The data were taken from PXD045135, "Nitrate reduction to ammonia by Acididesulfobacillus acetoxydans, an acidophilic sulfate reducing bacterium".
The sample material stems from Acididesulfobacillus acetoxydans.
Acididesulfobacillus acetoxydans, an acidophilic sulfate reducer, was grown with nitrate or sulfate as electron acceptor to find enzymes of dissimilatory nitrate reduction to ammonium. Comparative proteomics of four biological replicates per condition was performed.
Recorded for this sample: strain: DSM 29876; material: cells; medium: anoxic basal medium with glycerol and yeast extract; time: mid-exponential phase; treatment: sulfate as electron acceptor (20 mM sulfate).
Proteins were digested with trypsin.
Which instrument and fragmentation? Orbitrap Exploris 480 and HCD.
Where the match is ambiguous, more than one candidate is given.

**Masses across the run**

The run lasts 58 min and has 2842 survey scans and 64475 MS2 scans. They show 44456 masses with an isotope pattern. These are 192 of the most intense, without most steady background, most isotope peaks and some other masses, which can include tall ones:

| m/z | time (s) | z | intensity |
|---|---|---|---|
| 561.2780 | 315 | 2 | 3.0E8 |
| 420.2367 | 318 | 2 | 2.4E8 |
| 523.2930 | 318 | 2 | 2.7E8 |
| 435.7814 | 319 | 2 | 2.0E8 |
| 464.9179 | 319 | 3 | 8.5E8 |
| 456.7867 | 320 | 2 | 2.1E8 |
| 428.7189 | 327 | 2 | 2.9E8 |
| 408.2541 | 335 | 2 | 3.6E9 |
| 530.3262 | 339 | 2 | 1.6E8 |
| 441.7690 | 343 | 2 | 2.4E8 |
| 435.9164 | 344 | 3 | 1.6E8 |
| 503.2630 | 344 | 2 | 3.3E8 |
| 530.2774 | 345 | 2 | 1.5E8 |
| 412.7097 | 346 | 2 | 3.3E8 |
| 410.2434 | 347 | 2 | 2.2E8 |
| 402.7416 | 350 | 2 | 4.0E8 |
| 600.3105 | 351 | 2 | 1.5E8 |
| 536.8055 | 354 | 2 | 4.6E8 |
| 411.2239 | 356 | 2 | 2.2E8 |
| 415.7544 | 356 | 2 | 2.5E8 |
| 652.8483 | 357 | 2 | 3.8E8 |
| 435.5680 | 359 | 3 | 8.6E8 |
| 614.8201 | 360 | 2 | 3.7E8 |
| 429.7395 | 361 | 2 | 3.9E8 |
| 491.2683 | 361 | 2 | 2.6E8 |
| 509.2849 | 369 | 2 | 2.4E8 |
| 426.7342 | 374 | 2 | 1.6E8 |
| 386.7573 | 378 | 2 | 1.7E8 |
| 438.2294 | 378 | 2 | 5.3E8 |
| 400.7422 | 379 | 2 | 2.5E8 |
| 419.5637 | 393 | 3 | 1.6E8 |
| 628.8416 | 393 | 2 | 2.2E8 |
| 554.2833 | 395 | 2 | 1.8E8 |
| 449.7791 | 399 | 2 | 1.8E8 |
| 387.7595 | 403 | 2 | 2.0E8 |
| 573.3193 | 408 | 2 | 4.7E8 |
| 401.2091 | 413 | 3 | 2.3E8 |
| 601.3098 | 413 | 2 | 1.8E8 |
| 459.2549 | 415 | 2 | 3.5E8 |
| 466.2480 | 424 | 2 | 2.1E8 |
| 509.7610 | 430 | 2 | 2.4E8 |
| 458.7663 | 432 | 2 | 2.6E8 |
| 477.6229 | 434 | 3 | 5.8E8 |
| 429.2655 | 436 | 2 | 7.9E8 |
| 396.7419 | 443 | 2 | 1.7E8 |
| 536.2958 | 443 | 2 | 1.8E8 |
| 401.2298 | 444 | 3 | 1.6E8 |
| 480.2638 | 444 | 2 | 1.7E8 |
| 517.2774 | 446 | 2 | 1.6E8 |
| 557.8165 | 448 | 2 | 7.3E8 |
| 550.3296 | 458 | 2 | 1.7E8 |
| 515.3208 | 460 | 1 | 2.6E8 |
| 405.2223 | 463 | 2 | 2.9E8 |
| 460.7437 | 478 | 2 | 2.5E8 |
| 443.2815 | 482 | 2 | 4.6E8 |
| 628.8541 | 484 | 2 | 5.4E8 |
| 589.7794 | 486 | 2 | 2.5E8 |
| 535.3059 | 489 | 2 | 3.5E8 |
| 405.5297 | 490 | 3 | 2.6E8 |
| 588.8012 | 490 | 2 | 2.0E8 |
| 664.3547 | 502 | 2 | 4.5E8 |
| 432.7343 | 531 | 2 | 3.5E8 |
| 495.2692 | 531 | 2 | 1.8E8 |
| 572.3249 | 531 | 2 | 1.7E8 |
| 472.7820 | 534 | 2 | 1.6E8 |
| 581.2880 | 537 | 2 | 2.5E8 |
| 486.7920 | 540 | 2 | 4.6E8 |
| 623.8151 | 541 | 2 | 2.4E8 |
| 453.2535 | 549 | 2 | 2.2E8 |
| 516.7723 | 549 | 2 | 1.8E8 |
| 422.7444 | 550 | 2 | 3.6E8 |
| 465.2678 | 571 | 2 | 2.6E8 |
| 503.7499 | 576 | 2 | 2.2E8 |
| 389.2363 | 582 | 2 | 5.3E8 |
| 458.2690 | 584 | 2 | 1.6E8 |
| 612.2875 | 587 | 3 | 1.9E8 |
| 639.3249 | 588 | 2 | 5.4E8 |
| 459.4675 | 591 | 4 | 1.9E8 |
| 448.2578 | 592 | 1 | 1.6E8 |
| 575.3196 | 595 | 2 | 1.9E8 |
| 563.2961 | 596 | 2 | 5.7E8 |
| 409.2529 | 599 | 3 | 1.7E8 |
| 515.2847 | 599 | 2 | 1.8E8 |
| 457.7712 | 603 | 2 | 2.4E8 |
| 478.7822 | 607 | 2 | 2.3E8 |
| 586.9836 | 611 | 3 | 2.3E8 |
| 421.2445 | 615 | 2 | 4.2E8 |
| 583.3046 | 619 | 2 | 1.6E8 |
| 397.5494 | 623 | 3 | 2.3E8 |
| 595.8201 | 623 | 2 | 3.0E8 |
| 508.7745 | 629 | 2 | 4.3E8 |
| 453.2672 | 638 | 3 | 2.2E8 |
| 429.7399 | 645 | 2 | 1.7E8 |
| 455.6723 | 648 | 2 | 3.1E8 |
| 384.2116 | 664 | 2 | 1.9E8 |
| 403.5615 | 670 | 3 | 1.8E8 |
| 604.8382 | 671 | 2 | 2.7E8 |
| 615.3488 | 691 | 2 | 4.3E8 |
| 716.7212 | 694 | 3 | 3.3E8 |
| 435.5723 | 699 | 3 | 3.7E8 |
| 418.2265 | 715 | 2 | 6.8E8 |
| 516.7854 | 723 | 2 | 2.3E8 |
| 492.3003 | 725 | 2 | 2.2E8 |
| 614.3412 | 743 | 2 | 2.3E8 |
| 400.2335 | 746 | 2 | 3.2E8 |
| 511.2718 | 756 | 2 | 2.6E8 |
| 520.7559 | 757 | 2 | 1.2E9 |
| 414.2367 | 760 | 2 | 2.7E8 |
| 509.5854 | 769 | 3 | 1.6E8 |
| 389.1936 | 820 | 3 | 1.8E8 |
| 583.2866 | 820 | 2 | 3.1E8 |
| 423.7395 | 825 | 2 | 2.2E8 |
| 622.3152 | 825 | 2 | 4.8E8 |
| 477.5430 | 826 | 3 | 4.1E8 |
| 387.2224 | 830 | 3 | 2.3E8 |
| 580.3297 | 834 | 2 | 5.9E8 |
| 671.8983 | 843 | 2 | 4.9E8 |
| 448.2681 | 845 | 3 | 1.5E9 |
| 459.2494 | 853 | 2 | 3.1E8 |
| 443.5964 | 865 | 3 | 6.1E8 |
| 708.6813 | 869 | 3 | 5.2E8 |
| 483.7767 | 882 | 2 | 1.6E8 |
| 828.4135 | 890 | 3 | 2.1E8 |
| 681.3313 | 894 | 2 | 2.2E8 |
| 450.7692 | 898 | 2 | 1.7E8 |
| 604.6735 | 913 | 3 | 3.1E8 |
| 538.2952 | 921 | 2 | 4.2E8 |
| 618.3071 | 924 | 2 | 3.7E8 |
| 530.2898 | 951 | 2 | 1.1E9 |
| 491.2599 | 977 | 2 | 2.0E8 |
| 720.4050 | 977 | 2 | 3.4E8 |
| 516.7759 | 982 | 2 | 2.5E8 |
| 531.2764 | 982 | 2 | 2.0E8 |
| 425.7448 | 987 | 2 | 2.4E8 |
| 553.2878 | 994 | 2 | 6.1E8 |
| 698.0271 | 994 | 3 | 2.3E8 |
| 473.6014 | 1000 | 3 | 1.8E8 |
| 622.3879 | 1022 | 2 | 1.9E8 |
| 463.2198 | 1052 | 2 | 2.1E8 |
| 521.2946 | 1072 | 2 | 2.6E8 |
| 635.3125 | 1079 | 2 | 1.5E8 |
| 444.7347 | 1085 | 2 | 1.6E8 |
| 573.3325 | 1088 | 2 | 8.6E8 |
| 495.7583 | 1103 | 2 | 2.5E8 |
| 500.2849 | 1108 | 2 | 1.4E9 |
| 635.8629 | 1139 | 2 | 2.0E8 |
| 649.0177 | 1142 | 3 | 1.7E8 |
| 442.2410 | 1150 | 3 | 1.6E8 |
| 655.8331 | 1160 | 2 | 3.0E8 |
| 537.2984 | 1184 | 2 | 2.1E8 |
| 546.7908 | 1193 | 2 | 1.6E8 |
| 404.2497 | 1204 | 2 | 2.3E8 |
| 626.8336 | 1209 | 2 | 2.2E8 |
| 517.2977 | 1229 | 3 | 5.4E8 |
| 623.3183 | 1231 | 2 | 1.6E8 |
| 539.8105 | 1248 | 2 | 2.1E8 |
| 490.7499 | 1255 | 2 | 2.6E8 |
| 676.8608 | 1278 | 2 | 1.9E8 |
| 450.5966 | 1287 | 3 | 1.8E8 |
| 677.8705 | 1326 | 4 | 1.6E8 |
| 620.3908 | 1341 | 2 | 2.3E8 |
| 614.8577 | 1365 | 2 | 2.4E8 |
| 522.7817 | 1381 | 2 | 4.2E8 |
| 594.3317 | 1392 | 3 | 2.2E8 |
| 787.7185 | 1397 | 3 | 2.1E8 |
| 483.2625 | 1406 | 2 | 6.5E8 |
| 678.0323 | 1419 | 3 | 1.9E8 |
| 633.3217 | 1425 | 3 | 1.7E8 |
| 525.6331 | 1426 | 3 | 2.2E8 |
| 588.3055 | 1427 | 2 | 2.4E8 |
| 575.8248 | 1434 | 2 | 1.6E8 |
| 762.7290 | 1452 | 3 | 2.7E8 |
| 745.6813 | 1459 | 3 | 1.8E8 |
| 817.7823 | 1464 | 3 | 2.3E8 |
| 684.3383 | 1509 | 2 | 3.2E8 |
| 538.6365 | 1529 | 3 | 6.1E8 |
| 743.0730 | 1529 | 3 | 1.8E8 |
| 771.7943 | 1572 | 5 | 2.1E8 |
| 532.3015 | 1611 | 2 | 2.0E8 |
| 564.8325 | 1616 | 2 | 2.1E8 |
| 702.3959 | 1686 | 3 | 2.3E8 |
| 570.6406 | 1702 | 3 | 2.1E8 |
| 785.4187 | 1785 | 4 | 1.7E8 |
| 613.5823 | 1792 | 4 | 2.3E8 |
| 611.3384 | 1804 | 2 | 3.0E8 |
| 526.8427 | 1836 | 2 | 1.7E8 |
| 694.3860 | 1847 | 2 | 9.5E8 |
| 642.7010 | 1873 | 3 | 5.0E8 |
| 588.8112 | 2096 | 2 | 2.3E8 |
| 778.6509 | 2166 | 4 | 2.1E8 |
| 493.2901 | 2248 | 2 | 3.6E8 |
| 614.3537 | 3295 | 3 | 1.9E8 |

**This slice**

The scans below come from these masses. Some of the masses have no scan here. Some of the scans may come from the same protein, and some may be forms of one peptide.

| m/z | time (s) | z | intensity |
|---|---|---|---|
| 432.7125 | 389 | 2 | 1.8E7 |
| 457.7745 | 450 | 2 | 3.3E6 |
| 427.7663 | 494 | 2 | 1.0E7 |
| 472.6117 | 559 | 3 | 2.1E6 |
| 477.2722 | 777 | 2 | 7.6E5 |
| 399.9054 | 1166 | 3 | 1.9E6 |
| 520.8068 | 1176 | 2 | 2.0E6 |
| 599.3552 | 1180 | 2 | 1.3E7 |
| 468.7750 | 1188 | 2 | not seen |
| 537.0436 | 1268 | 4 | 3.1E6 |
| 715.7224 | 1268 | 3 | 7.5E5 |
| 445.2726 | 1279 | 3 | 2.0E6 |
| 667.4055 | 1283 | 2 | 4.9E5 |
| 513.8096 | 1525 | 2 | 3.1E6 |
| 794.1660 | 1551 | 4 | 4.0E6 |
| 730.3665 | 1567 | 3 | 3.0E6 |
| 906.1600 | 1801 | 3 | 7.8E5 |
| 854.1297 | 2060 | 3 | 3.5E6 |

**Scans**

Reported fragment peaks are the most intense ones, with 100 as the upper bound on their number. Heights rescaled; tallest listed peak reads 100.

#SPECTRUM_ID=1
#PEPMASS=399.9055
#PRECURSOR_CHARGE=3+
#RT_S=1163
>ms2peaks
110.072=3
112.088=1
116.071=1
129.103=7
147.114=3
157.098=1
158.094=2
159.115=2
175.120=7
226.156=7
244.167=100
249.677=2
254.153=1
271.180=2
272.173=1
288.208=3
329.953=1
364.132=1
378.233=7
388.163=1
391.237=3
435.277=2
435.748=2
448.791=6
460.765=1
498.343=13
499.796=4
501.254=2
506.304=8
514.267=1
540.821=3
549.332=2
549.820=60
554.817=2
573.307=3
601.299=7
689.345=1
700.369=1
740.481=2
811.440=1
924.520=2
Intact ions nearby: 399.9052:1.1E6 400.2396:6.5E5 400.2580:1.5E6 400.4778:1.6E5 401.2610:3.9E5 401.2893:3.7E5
Matched peaks: 175.12 y1 +R, 288.21 y2 +L, 498.34 y4 +PL, 249.68 y4(2+), 740.48 y6 +LE, 448.79 y7(2+) +R, 506.30 y8(2+) +D, 549.82 y9(2+) +S, 700.37 b6, 158.09 y1-NH3, 271.18 y2-NH3, 540.82 y9-H2O(2+), 159.12 a2, 514.27 int DRLE, 112.09 imm R-NH3
Interpretation: VSDRLEPLLR, probability 99%

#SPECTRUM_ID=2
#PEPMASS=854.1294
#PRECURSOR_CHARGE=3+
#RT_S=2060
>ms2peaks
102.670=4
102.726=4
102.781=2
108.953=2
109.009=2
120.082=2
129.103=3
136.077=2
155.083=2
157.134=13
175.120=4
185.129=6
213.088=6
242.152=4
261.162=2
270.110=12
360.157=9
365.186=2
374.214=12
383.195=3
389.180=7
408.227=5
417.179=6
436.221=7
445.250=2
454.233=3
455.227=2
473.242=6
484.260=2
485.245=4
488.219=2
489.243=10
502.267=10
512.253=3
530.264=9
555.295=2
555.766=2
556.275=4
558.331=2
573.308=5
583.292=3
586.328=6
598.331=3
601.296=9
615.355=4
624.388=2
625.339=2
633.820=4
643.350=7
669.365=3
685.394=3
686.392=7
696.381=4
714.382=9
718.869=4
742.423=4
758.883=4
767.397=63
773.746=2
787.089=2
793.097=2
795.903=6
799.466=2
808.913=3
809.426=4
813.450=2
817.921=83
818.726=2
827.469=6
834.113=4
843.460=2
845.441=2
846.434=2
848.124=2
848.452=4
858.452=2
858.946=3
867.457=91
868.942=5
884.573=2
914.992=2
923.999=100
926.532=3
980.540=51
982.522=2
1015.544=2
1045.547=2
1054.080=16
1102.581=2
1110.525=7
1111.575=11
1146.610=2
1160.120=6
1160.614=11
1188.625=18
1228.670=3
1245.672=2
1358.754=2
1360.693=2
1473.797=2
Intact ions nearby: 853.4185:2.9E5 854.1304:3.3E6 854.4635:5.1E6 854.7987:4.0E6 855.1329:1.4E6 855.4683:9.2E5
Matched peaks: 175.12 y1 +R, 374.21 y3 +QA, 489.24 y4 +D, 1110.53 y11, 555.77 y11(2+), 633.82 y12(2+) +R, 718.87 y14(2+) +GI, 767.40 y15(2+) +P, 817.92 y16(2+) +T, 867.46 y17(2+) +V, 924.00 y18(2+) +L, 980.54 y19(2+) +L, 1054.08 y20(2+) +F, 1111.58 y21(2+) +D, 1160.12 y22(2+) +P, 773.75 y22(3+), 1188.63 y23(2+) +G, 185.13 b2 +AL, 242.15 b3 +G, 454.23 b5 +PD, 601.30 b6 +F, 714.38 b7 +L, 827.47 b8 +L, 926.53 b9 +V, 758.88 y15-NH3(2+), 808.91 y16-H2O(2+), 858.45 y17-H2O(2+), 858.95 y17-NH3(2+), 914.99 y18-H2O(2+), 1102.58 y21-H2O(2+), 436.22 b5-H2O, 583.29 b6-H2O, 696.38 b7-H2O, 157.13 a2, 573.31 a6, 686.39 a7, 848.12 parent-H2O(3+), 848.45 parent-NH3(3+), 155.08 int GP, 213.09 int PD, 261.16 int FL, 270.11 int GPD, 360.16 int PDF, 383.20 int LGPD, 417.18 int GPDF, 473.24 int PDFL, 586.33 int PDFLL, 685.39 int PDFLLV, 120.08 imm F, 1160.61 y22(2+) M+1
Interpretation: ALGPDFLLVTPGIRPPGSAPDDQAR, probability 99%

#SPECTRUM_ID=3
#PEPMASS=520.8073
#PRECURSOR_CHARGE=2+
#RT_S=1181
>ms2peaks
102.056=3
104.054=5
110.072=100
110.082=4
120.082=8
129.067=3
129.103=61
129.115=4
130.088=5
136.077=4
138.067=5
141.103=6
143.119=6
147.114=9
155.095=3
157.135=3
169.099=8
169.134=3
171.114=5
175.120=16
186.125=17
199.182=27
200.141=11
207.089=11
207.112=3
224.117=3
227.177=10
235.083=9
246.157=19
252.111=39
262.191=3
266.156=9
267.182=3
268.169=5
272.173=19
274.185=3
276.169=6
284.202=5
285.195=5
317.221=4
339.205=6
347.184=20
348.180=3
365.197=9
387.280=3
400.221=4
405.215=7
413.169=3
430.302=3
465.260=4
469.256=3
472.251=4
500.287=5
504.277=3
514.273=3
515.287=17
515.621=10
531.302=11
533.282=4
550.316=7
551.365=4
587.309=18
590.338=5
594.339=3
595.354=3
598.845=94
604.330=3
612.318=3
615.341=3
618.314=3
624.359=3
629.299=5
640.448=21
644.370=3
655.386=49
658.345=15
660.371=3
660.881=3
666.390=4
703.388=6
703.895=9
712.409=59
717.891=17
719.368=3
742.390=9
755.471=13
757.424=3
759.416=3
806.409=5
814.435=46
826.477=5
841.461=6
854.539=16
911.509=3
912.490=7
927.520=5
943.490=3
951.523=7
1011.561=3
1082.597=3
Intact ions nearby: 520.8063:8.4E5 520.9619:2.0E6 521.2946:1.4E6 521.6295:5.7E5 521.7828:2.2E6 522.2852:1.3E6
Matched peaks: 147.11 y1 +K, 587.31 y5, 658.35 y6 +A, 757.42 y7 +V, 814.44 y8 +G, 927.52 y9 +L, 227.18 b2 +LL, 284.20 b3 +G, 551.37 b6 +VAP, 666.39 b7 +D, 129.10 y1-H2O, 130.09 y1-NH3, 472.25 y4-H2O, 199.18 a2, 102.06 imm E
Interpretation: LLGVAPDEVK, probability 90%
Another precursor seems to contribute: GKVDPLLGLK/2 at m/z 520.33, with 186.13 b2, 285.20 b3, 317.22 y3, 400.22 b4, 640.45 y6, 755.47 y7, 854.54 y8

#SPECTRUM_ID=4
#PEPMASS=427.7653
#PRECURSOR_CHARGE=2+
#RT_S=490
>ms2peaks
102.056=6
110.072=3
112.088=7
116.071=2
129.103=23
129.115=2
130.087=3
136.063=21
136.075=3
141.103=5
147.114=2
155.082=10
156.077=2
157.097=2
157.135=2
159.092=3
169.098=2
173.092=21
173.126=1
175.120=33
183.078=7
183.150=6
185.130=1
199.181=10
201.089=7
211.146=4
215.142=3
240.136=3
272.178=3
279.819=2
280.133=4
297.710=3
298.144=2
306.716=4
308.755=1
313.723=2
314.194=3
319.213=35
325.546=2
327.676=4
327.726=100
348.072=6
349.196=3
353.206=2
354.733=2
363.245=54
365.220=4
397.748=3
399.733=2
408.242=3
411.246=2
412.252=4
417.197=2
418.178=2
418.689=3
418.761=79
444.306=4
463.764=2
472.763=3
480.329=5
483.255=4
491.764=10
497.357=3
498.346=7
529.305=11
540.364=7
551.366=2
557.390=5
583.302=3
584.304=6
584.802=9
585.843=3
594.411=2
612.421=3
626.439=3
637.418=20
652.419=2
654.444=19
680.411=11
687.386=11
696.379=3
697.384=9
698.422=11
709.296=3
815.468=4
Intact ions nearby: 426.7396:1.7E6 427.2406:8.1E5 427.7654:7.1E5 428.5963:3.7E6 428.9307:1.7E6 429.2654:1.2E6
Matched peaks: 175.12 y1 +R, 444.31 y3 +LR, 557.39 y4 +L, 654.44 y5 +P, 327.73 y5(2+), 363.25 y6(2+) +A, 201.09 b2 +EA, 298.14 b3 +P, 680.41 b6 +LLR, 314.19 y2-NH3, 540.36 y4-NH3, 637.42 y5-NH3, 319.21 y5-NH3(2+), 354.73 y6-NH3(2+), 183.08 b2-H2O, 280.13 b3-H2O, 102.06 a1, 173.09 a2, 652.42 a6, 418.76 parent-H2O(2+), 141.10 int AP-CO, 169.10 int AP, 183.15 int PL-CO, 211.15 int PL, 480.33 int PLLR, 112.09 imm R-NH3, 129.12 imm R
Interpretation: EAPLLRR, probability 90%

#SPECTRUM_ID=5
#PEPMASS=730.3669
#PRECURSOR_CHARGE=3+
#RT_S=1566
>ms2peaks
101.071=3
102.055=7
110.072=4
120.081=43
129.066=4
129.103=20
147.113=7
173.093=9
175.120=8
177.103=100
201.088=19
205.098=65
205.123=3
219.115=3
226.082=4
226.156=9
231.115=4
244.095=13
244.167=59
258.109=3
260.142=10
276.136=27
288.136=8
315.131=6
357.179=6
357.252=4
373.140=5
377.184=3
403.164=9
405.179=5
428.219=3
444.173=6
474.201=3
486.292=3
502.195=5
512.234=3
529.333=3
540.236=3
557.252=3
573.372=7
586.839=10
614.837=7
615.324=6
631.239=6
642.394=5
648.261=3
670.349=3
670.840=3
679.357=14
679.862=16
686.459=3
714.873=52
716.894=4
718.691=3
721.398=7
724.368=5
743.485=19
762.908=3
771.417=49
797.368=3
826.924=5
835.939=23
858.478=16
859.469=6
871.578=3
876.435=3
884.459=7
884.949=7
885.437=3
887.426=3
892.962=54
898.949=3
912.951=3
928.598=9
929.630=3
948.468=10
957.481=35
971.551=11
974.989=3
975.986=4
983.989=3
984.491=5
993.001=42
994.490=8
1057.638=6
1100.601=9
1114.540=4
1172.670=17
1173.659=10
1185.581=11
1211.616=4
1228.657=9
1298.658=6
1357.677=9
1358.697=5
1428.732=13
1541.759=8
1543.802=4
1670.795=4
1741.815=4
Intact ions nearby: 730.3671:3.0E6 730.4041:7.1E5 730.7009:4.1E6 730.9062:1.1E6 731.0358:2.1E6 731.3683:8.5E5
Matched peaks: 147.11 y1 +K, 244.17 y2 +P, 357.25 y3 +L, 486.29 y4 +E, 642.39 y5 +R, 858.48 y7 +SE, 971.55 y8 +L, 1100.60 y9 +E, 1228.66 y10 +Q, 614.84 y10(2+), 679.36 y11(2+) +E, 1428.73 y12 +A, 714.87 y12(2+), 771.42 y13(2+) +L, 835.94 y14(2+) +E, 892.96 y15(2+) +N, 957.48 y16(2+) +E, 993.00 y17(2+) +A, 205.10 b2 +GF, 276.14 b3 +A, 405.18 b4 +E, 648.26 b6 +NE, 129.10 y1-H2O, 226.16 y2-H2O, 1211.62 y10-NH3, 670.35 y11-H2O(2+), 670.84 y11-NH3(2+), 762.91 y13-NH3(2+), 826.92 y14-H2O(2+), 948.47 y16-H2O(2+), 983.99 y17-H2O(2+), 984.49 y17-NH3(2+), 502.20 b5-NH3, 631.24 b6-NH3, 177.10 a2, 377.18 a4, 724.37 parent-H2O(3+), 173.09 int AE-CO, 201.09 int AE, 219.12 int FA, 226.08 int EN-H2O, 244.10 int EN, 258.11 int EQ, 315.13 int AEN, 357.18 int NEL, 373.14 int ENE, 428.22 int NELA, 444.17 int AENE, 101.07 imm Q, 102.06 imm E, 120.08 imm F, 679.86 y11(2+) M+1
Interpretation: GFAENELAEQELSERELPK, probability 99%
Another precursor seems to contribute: TWDEGKGITLALR/2 at m/z 730.40, with 175.12 y1, 288.14 b2, 403.16 b3, 573.37 y5, 686.46 y6, 743.49 y7, 871.58 y8, 887.43 b8, 928.60 y9, 1057.64 y10, 1172.67 y11

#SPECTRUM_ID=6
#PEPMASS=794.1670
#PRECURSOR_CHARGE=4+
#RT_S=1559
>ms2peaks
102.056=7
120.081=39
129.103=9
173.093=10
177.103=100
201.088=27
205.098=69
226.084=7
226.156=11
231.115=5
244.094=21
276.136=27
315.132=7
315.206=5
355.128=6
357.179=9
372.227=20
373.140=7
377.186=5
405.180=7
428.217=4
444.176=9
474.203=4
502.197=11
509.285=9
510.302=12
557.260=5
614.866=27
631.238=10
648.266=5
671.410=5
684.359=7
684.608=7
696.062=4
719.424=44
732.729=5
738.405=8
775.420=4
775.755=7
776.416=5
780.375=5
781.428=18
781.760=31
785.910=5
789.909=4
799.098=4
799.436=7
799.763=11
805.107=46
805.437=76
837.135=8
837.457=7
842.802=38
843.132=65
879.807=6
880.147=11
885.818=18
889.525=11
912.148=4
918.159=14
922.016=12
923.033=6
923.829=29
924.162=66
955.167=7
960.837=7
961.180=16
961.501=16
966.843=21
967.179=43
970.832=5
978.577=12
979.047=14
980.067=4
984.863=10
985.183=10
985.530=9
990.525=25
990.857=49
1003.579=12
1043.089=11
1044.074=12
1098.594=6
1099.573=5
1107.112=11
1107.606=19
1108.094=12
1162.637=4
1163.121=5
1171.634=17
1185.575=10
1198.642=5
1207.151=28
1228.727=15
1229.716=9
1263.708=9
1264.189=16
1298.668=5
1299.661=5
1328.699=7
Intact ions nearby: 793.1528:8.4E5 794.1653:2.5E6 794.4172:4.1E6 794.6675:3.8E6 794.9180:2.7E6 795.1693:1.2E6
Compared with scan 5, this peptide measures about 984.56 Da heavier. Recurring here: scan 5's b2, b3, b4 and b6. Moved by the same mass, divided by the ion's charge: scan 5's y2 to 1228.73 (y12 here), y10(2+) to 1107.11 (y20(2+) here), y11(2+) to 1171.63 (y21(2+) here), y12(2+) to 1207.15 (y22(2+) here), y13(2+) to 1263.71 (y23(2+) here).
Matched peaks: 315.21 y3 +PAK, 372.23 y4 +G, 509.29 y5 +H, 719.42 y7 +PL, 889.53 y9 +GL, 1003.58 y10 +N, 1228.73 y12 +PK, 614.87 y12(2+), 671.41 y13(2+) +L, 922.02 y17(2+), 1043.09 y19(2+) +EL, 1107.11 y20(2+) +Q, 738.41 y20(3+), 1171.63 y21(2+) +E, 781.43 y21(3+), 1207.15 y22(2+) +A, 805.11 y22(3+), 1263.71 y23(2+) +L, 842.80 y23(3+), 885.82 y24(3+) +E, 923.83 y25(3+) +N, 966.84 y26(3+) +E, 990.53 y27(3+) +A, 205.10 b2 +GF, 276.14 b3 +A, 405.18 b4 +E, 648.27 b6 +NE, 129.10 y1-H2O, 1098.59 y20-NH3(2+), 1162.64 y21-H2O(2+), 1163.12 y21-NH3(2+), 1198.64 y22-NH3(2+), 502.20 b5-NH3, 631.24 b6-NH3, 177.10 a2, 377.19 a4, 789.91 parent-NH3(4+), 173.09 int AE-CO, 201.09 int AE, 226.08 int EN-H2O, 226.16 int PK, 244.09 int EN, 315.13 int AEN, 355.13 int ENE-H2O, 357.18 int NEL, 373.14 int ENE, 428.22 int NELA, 444.18 int AENE, 102.06 imm E, 120.08 imm F, 781.76 y21(3+) M+1, 805.44 y22(3+) M+1, 843.13 y23(3+) M+1, 924.16 y25(3+) M+1, 967.18 y26(3+) M+1, 990.86 y27(3+) M+1, 1107.61 y20(2+) M+1
Interpretation: GFAENELAEQELSERELPKNGLPLHGPAK, probability 99%

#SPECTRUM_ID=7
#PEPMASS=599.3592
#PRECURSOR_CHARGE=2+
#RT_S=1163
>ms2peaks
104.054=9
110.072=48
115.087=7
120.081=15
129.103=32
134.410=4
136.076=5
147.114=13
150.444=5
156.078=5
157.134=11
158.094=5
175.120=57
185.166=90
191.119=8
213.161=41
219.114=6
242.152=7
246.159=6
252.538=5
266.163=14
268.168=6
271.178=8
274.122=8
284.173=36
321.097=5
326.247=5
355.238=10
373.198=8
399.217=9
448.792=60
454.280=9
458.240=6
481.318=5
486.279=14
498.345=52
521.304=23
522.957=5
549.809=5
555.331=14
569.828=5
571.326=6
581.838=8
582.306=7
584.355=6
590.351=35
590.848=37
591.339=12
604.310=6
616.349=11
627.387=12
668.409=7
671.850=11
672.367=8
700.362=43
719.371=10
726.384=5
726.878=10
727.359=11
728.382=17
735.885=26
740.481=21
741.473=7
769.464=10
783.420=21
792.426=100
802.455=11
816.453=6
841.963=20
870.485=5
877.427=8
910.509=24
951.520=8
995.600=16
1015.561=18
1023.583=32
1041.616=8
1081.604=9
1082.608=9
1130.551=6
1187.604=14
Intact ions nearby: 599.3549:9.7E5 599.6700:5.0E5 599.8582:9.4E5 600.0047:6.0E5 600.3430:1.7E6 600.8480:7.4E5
The same neutral mass as scan 1, in a different charge state and at about the same time. Recurring here: that scan's b6, y1, y4, y6 and y7(2+).
Matched peaks: 175.12 y1 +R, 498.35 y4 +PLL, 627.39 y5 +E, 740.48 y6 +L, 448.79 y7(2+) +R, 458.24 b4, 571.33 b5 +L, 700.36 b6 +E, 399.22 b7(2+) +P, 910.51 b8 +L, 1023.58 b9 +L, 158.09 y1-NH3, 271.18 y2-NH3, 481.32 y4-NH3, 1081.60 y9-NH3, 995.60 a9, 590.35 parent-H2O(2+), 590.85 parent-NH3(2+), 1082.61 y9-NH3 M+1
Interpretation: VSDRLEPLLR, probability 90%
Another precursor seems to contribute: LVLQDRGNMTLTGIHK/3 at m/z 599.33, with 147.11 y1, 213.16 b2, 284.17 y2, 326.25 b3, 454.28 y4, 555.33 y5, 769.46 y7

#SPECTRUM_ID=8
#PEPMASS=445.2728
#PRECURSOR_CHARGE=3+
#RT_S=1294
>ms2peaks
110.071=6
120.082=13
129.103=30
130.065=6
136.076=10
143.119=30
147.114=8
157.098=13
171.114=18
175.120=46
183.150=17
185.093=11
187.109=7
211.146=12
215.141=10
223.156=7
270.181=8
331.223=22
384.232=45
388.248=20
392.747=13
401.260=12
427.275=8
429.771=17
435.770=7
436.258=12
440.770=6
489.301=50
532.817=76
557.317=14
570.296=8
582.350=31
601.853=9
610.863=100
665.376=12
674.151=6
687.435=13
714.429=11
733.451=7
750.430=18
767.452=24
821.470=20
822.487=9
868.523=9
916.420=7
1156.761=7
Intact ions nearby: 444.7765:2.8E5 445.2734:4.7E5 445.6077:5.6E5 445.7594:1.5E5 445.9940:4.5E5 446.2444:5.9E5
Matched peaks: 175.12 y1 +R, 331.22 y2 +R, 557.32 y4 +PE, 767.45 y6 +PI, 384.23 y6(2+), 440.77 y7(2+) +L, 489.30 y8(2+) +P, 532.82 y9(2+) +S, 582.35 y10(2+) +V, 610.86 y11(2+) +G, 171.11 b2 +LG, 270.18 b3 +V, 750.43 y6-NH3, 601.85 y11-H2O(2+), 436.26 b5-H2O, 143.12 a2, 129.10 int GV-CO, 157.10 int GV, 183.15 int PL-CO, 185.09 int SP, 187.11 int VS, 211.15 int PL
Interpretation: LGVSPLPIPERR, probability 99%

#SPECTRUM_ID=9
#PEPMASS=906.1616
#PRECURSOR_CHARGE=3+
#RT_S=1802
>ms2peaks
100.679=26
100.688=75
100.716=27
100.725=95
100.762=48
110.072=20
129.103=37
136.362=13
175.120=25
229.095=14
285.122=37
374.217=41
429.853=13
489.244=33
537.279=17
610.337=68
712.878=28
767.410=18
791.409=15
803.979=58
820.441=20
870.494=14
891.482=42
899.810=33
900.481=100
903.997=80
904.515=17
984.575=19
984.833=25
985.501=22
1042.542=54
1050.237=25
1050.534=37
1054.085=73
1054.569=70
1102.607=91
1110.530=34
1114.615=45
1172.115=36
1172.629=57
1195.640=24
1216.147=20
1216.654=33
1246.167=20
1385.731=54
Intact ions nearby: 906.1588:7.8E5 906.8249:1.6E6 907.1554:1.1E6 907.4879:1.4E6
Relative to scan 2, this peptide measures about 156.10 Da heavier. Recurring here: that scan's y1, y3, y4, y11, y15(2+) and y20(2+). Shifted by that mass: that scan's b5 to 610.34 (b6 here), b7 to 870.49 (b8 here).
Matched peaks: 175.12 y1 +R, 374.22 y3 +QA, 489.24 y4 +D, 1110.53 y11, 767.41 y15(2+), 1054.09 y20(2+), 610.34 b6, 870.49 b8 +FL, 803.98 b15(2+), 1114.62 b22(2+), 1172.12 b23(2+) +D, 900.48 parent-NH3(3+)
Interpretation: RALGPDFLLVTPGIRPPGSAPDDQAR, probability 60%

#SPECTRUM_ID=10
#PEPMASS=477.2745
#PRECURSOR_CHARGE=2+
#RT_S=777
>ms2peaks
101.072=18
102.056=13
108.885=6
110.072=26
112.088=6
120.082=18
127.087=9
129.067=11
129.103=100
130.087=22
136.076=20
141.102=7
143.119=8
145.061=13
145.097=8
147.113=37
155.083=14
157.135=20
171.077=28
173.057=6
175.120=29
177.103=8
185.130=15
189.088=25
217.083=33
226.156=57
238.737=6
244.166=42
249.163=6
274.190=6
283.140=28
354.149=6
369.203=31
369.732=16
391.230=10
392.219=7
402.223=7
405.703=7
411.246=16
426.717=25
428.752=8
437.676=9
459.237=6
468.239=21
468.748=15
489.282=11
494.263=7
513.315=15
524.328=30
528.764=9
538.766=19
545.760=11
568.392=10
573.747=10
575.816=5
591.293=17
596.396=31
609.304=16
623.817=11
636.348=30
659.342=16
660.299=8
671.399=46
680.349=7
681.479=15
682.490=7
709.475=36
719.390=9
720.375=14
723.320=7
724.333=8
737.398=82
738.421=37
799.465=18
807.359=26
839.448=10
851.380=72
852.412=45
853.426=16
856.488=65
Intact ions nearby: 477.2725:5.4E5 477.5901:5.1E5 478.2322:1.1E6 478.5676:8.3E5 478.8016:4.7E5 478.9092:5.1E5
Matched peaks: 175.12 y1 +R, 274.19 y2 +V, 411.25 y3 +H, 524.33 y4 +L, 671.40 y5 +F, 799.47 y6 +Q, 856.49 y7 +G, 155.08 b2 +PG, 283.14 b3 +Q, 680.35 b6 +FLH, 839.45 y7-NH3, 127.09 a2, 468.75 parent-NH3(2+), 101.07 imm Q, 110.07 imm H, 112.09 imm R-NH3, 120.08 imm F
Interpretation: PGQFLHVR, probability 99%

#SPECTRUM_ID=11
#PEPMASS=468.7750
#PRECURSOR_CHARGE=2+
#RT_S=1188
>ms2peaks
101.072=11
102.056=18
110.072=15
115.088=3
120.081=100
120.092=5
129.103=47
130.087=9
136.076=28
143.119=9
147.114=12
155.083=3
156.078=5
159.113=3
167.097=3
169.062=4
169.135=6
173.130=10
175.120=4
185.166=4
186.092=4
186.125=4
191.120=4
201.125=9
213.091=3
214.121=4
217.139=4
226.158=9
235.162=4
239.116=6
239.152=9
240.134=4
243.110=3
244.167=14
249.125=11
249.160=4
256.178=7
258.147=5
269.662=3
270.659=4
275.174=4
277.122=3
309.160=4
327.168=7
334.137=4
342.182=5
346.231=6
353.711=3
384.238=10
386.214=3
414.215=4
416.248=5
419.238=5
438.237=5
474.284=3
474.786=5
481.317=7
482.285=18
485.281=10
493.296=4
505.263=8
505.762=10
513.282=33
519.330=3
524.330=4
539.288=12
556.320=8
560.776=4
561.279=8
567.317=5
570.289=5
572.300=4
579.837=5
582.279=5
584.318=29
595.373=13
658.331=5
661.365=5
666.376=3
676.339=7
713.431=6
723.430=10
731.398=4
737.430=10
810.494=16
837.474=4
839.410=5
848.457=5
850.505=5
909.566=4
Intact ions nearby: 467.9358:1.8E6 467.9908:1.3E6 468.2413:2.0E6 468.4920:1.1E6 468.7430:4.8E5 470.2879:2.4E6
Matched peaks: 156.08 y1 +H, 482.29 y4 +GLR, 595.37 y5 +L, 723.43 y6 +Q, 837.47 y7 +N, 419.24 y7(2+), 214.12 b2 +VN, 342.18 b3 +Q, 353.71 y6-NH3(2+), 438.24 b4-NH3, 186.13 a2, 101.07 imm Q, 110.07 imm H
Interpretation: VNQLGLRH, probability 65%

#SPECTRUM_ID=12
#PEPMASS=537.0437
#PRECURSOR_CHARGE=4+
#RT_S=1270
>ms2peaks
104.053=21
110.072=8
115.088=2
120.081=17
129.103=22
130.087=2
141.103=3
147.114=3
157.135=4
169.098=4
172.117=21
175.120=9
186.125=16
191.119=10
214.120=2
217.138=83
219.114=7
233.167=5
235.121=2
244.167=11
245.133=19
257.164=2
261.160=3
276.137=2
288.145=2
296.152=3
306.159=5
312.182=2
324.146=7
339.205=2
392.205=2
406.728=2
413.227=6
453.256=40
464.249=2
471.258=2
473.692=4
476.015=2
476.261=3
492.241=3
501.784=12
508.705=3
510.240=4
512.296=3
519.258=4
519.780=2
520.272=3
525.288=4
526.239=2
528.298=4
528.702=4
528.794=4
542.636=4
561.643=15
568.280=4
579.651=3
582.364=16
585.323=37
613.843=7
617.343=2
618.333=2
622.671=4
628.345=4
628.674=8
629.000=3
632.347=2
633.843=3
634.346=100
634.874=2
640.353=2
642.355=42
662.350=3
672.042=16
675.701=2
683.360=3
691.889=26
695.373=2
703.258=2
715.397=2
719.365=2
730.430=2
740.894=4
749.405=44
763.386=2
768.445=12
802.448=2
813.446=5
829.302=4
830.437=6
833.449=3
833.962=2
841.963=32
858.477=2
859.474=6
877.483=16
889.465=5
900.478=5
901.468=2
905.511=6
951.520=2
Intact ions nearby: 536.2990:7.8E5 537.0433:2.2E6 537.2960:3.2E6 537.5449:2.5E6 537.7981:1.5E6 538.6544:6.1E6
Matched peaks: 175.12 y1 +R, 312.18 y2 +H, 413.23 y3 +T, 512.30 y4 +V, 640.35 y5 +Q, 900.48 y7 +PY, 528.79 y8(2+) +R, 613.84 y10(2+) +GL, 642.36 y11(2+) +G, 691.89 y12(2+) +V, 749.41 y13(2+) +D, 813.45 y14(2+) +K, 542.64 y14(3+), 841.96 y15(2+) +G, 561.64 y15(3+), 877.48 y16(2+) +A, 634.35 y17(3+) +F, 672.04 y18(3+) +I, 245.13 b2 +MI, 392.21 b3 +F, 763.39 b7, 519.78 y8-H2O(2+), 633.84 y11-NH3(2+), 740.89 y13-NH3(2+), 833.45 y15-NH3(2+), 901.47 b9-H2O, 217.14 a2, 186.13 int GK, 191.12 int FA-CO, 214.12 int VGG, 219.11 int FA, 233.17 int IF-CO, 257.16 int AGK, 261.16 int IF, 276.14 int FAG, 104.05 imm M, 110.07 imm H, 120.08 imm F
Interpretation: MIFAGKDVGGLRPYQVTHR, probability 99%
Another precursor seems to contribute: APHWPQLPK/2 at m/z 537.30, with 147.11 y1, 169.10 b2, 244.17 y2, 306.16 b3, 492.24 b4, 582.36 y5, 768.45 y6, 830.44 b7

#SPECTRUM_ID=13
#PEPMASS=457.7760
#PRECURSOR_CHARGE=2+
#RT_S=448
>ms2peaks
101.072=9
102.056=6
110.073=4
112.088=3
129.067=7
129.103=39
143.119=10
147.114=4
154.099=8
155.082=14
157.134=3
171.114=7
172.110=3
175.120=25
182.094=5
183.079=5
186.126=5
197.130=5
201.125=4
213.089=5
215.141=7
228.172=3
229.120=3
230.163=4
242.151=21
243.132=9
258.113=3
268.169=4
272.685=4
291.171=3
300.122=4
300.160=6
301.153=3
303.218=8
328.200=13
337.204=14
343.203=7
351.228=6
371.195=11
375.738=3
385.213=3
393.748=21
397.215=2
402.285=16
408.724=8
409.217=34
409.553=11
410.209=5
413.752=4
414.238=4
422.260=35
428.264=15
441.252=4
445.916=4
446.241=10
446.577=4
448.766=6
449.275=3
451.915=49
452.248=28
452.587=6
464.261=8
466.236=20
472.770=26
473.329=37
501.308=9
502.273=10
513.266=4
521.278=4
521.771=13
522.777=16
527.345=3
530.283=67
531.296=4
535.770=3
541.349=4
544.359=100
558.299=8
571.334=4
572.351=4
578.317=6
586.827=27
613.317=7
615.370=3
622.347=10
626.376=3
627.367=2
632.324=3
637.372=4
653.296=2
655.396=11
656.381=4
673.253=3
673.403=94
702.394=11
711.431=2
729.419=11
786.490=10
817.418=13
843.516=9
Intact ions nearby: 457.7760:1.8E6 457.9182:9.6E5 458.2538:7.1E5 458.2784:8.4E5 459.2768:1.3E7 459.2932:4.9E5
Matched peaks: 175.12 y1 +R, 303.22 y2 +K, 402.29 y3 +V, 473.33 y4 +A, 544.36 y5 +A, 272.69 y5(2+), 673.40 y6 +E, 337.20 y6(2+), 786.49 y7 +L, 393.75 y7(2+), 843.52 y8 +G, 422.26 y8(2+), 129.07 b2 +AG, 242.15 b3 +L, 371.20 b4 +E, 513.27 b6 +AA, 655.40 y6-H2O, 656.38 y6-NH3, 328.20 y6-H2O(2+), 413.75 y8-NH3(2+), 101.07 a2, 343.20 a4, 448.77 parent-H2O(2+), 300.16 int GLE, 385.21 int LEAA, 102.06 imm E, 112.09 imm R-NH3
Interpretation: AGLEAAVKR, probability 99%
Another precursor seems to contribute: GKDLPLSGK/2 at m/z 457.77, with 147.11 y1, 186.13 b2, 291.17 y3, 301.15 b3, 414.24 b4, 501.31 y5, 729.42 y7

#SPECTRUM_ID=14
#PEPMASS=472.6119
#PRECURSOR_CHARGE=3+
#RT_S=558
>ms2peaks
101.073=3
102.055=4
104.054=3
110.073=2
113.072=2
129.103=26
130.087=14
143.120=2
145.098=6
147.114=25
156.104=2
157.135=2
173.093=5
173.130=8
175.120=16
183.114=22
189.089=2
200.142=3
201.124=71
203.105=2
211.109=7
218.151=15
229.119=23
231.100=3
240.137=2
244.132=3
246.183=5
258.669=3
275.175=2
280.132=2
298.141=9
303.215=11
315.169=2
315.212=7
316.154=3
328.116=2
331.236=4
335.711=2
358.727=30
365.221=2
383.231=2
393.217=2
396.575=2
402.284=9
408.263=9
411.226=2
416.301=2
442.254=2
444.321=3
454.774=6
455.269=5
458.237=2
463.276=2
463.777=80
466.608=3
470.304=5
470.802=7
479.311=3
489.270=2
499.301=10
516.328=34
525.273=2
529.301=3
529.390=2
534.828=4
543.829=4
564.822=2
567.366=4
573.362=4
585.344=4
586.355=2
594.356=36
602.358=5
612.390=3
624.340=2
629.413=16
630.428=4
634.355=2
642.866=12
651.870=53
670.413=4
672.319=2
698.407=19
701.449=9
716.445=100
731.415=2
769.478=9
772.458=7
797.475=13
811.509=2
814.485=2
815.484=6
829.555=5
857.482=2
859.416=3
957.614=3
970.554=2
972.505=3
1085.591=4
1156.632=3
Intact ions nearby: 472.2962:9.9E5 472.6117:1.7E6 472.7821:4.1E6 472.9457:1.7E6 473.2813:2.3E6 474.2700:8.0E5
Matched peaks: 147.11 y1 +K, 218.15 y2 +A, 331.24 y3 +I, 444.32 y4 +I, 573.36 y5 +E, 829.56 y7 +KK, 957.61 y8 +Q, 479.31 y8(2+), 543.83 y9(2+) +E, 594.36 y10(2+) +T, 396.58 y10(3+), 651.87 y11(2+) +D, 229.12 b2 +LD, 972.51 b8, 1085.59 b9 +I, 129.10 y1-H2O, 130.09 y1-NH3, 200.14 y2-H2O, 470.30 y8-H2O(2+), 470.80 y8-NH3(2+), 534.83 y9-H2O(2+), 642.87 y11-H2O(2+), 211.11 b2-H2O, 201.12 a2, 466.61 parent-H2O(3+), 101.07 imm Q, 102.06 imm E
Interpretation: LDTEQKKEIIAK, probability 99%
Another precursor seems to contribute: EVSLNVKR/2 at m/z 472.78, with 175.12 y1, 303.22 y2, 316.15 b3, 402.28 y3, 516.33 y4, 629.41 y5, 716.45 y6

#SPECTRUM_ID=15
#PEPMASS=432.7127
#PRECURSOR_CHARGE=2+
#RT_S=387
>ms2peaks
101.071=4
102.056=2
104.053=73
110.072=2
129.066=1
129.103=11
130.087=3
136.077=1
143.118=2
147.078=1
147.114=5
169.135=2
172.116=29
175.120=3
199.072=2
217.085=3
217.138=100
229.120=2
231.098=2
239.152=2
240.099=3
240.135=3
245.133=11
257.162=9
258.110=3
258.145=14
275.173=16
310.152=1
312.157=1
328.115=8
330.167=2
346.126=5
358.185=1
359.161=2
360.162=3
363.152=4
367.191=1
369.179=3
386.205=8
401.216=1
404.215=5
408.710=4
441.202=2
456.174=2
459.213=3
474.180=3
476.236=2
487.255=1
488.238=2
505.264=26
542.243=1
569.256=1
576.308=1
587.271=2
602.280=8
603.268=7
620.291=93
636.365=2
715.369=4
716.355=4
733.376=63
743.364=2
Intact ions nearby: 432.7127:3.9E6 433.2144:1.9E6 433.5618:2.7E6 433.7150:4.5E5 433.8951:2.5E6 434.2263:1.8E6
Matched peaks: 147.11 y1 +K, 275.17 y2 +Q, 404.22 y3 +E, 505.26 y4 +T, 620.29 y5 +D, 733.38 y6 +L, 367.19 y6(2+), 245.13 b2 +ML, 360.16 b3 +D, 129.10 y1-H2O, 130.09 y1-NH3, 257.16 y2-H2O, 258.15 y2-NH3, 386.21 y3-H2O, 487.26 y4-H2O, 488.24 y4-NH3, 602.28 y5-H2O, 603.27 y5-NH3, 715.37 y6-H2O, 716.36 y6-NH3, 358.19 y6-H2O(2+), 217.14 a2, 199.07 int DT-H2O, 217.09 int DT, 229.12 int LD, 231.10 int TE, 240.10 int EQ-H2O, 258.11 int EQ, 312.16 int LDT-H2O, 328.12 int DTE-H2O, 330.17 int LDT, 346.13 int DTE, 459.21 int LDTE, 101.07 imm Q, 102.06 imm E, 104.05 imm M
Interpretation: MLDTEQK, probability 99%

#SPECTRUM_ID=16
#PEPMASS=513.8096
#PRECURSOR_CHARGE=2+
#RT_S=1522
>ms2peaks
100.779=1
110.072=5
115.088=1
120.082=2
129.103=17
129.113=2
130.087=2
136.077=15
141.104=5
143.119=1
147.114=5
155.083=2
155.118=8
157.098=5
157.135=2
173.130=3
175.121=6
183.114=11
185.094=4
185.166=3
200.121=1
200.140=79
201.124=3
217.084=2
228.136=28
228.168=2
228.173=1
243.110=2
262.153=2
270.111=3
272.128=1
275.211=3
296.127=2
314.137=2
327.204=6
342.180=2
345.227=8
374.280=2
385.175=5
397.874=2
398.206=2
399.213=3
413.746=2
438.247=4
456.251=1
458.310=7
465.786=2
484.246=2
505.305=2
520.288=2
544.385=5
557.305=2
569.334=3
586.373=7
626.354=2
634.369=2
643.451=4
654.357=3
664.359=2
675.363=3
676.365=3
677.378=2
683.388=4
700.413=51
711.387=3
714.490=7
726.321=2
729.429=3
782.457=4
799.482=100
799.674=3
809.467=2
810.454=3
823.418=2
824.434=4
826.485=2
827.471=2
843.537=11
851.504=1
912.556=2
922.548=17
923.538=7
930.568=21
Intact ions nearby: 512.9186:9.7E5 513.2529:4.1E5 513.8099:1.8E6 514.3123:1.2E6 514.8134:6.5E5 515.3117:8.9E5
Matched peaks: 175.12 y1 +R, 345.23 y3 +GL, 458.31 y4 +L, 586.37 y5 +Q, 700.41 y6 +N, 799.48 y7 +V, 228.14 b2 +NI, 327.20 b3 +V, 683.39 y6-NH3, 782.46 y7-NH3, 200.14 a2, 243.11 int NQ, 342.18 int VNQ, 129.11 imm R
Interpretation: NIVNQLGLR, probability 99%

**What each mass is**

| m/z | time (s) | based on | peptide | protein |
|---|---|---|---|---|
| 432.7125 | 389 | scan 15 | MLDTEQK | rpsO |
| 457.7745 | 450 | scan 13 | AGLEAAVKR | DNA helicase-like protein (A0A8S0WR66) |
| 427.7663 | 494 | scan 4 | EAPLLRR | pyrF |
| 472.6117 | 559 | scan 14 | LDTEQKKEIIAK | rpsO |
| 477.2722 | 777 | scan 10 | PGQFLHVR | Dihydroorotate dehydrogenase, electron transfer subunit, iron-sulphur cluster binding domain protein (A0A8S0Y4B7) |
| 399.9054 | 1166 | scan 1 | VSDRLEPLLR | Dihydroorotate dehydrogenase, electron transfer subunit, iron-sulphur cluster binding domain protein (A0A8S0Y4B7) |
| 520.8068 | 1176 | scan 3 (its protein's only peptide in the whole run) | LLGVAPDEVK | DUF35 OB-fold domain (A0A8S0W2F8) (rests on one peptide) |
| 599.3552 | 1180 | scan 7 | VSDRLEPLLR | Dihydroorotate dehydrogenase, electron transfer subunit, iron-sulphur cluster binding domain protein (A0A8S0Y4B7) |
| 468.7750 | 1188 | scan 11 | VNQLGLRH (uncertain) | rpsO, if the peptide is right |
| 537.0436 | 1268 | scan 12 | MIFAGKDVGGLRPYQVTHR | ABC transporter (A0A8S0VVM5) |
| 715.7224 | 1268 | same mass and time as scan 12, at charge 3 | MIFAGKDVGGLRPYQVTHR | ABC transporter (A0A8S0VVM5) |
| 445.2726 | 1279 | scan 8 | LGVSPLPIPERR | Molybdopterin oxidoreductase (A0A8S0Y3Z7) |
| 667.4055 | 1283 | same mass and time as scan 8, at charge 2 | LGVSPLPIPERR | Molybdopterin oxidoreductase (A0A8S0Y3Z7) |
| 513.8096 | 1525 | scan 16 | NIVNQLGLR | rpsO |
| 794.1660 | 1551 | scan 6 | GFAENELAEQELSERELPKNGLPLHGPAK | Prokaryotic signal transducing protein (A0A8S0Y397) |
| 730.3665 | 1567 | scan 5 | GFAENELAEQELSERELPK | Prokaryotic signal transducing protein (A0A8S0Y397) |
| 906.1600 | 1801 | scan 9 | RALGPDFLLVTPGIRPPGSAPDDQAR (uncertain) | pyrF, if the peptide is right |
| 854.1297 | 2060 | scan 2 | ALGPDFLLVTPGIRPPGSAPDDQAR | pyrF |

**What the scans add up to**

- Scans 1, 7 and 10: 2 peptides of Dihydroorotate dehydrogenase, electron transfer subunit, iron-sulphur cluster binding domain protein (DEACI_0145, A0A8S0Y4B7). These scans cover residues 36-53 of its 338 residues.
- Scans 2 and 4: 2 peptides of Orotidine 5'-phosphate decarboxylase (pyrF, A0A8S0VYB1). These scans cover residues 171-202 of its 241 residues. Scan 9 may belong here too.
- Scans 5 and 6: 2 peptides of Prokaryotic signal transducing protein (DEACI_2494, A0A8S0Y397). These scans cover residues 131-159 of its 209 residues.
- Scans 14, 15 and 16: 3 peptides of Small ribosomal subunit protein uS15 (rpsO, A0A8S0VY29). These scans cover residues 1-13 and 79-87 of its 88 residues. Scan 11 may belong here too.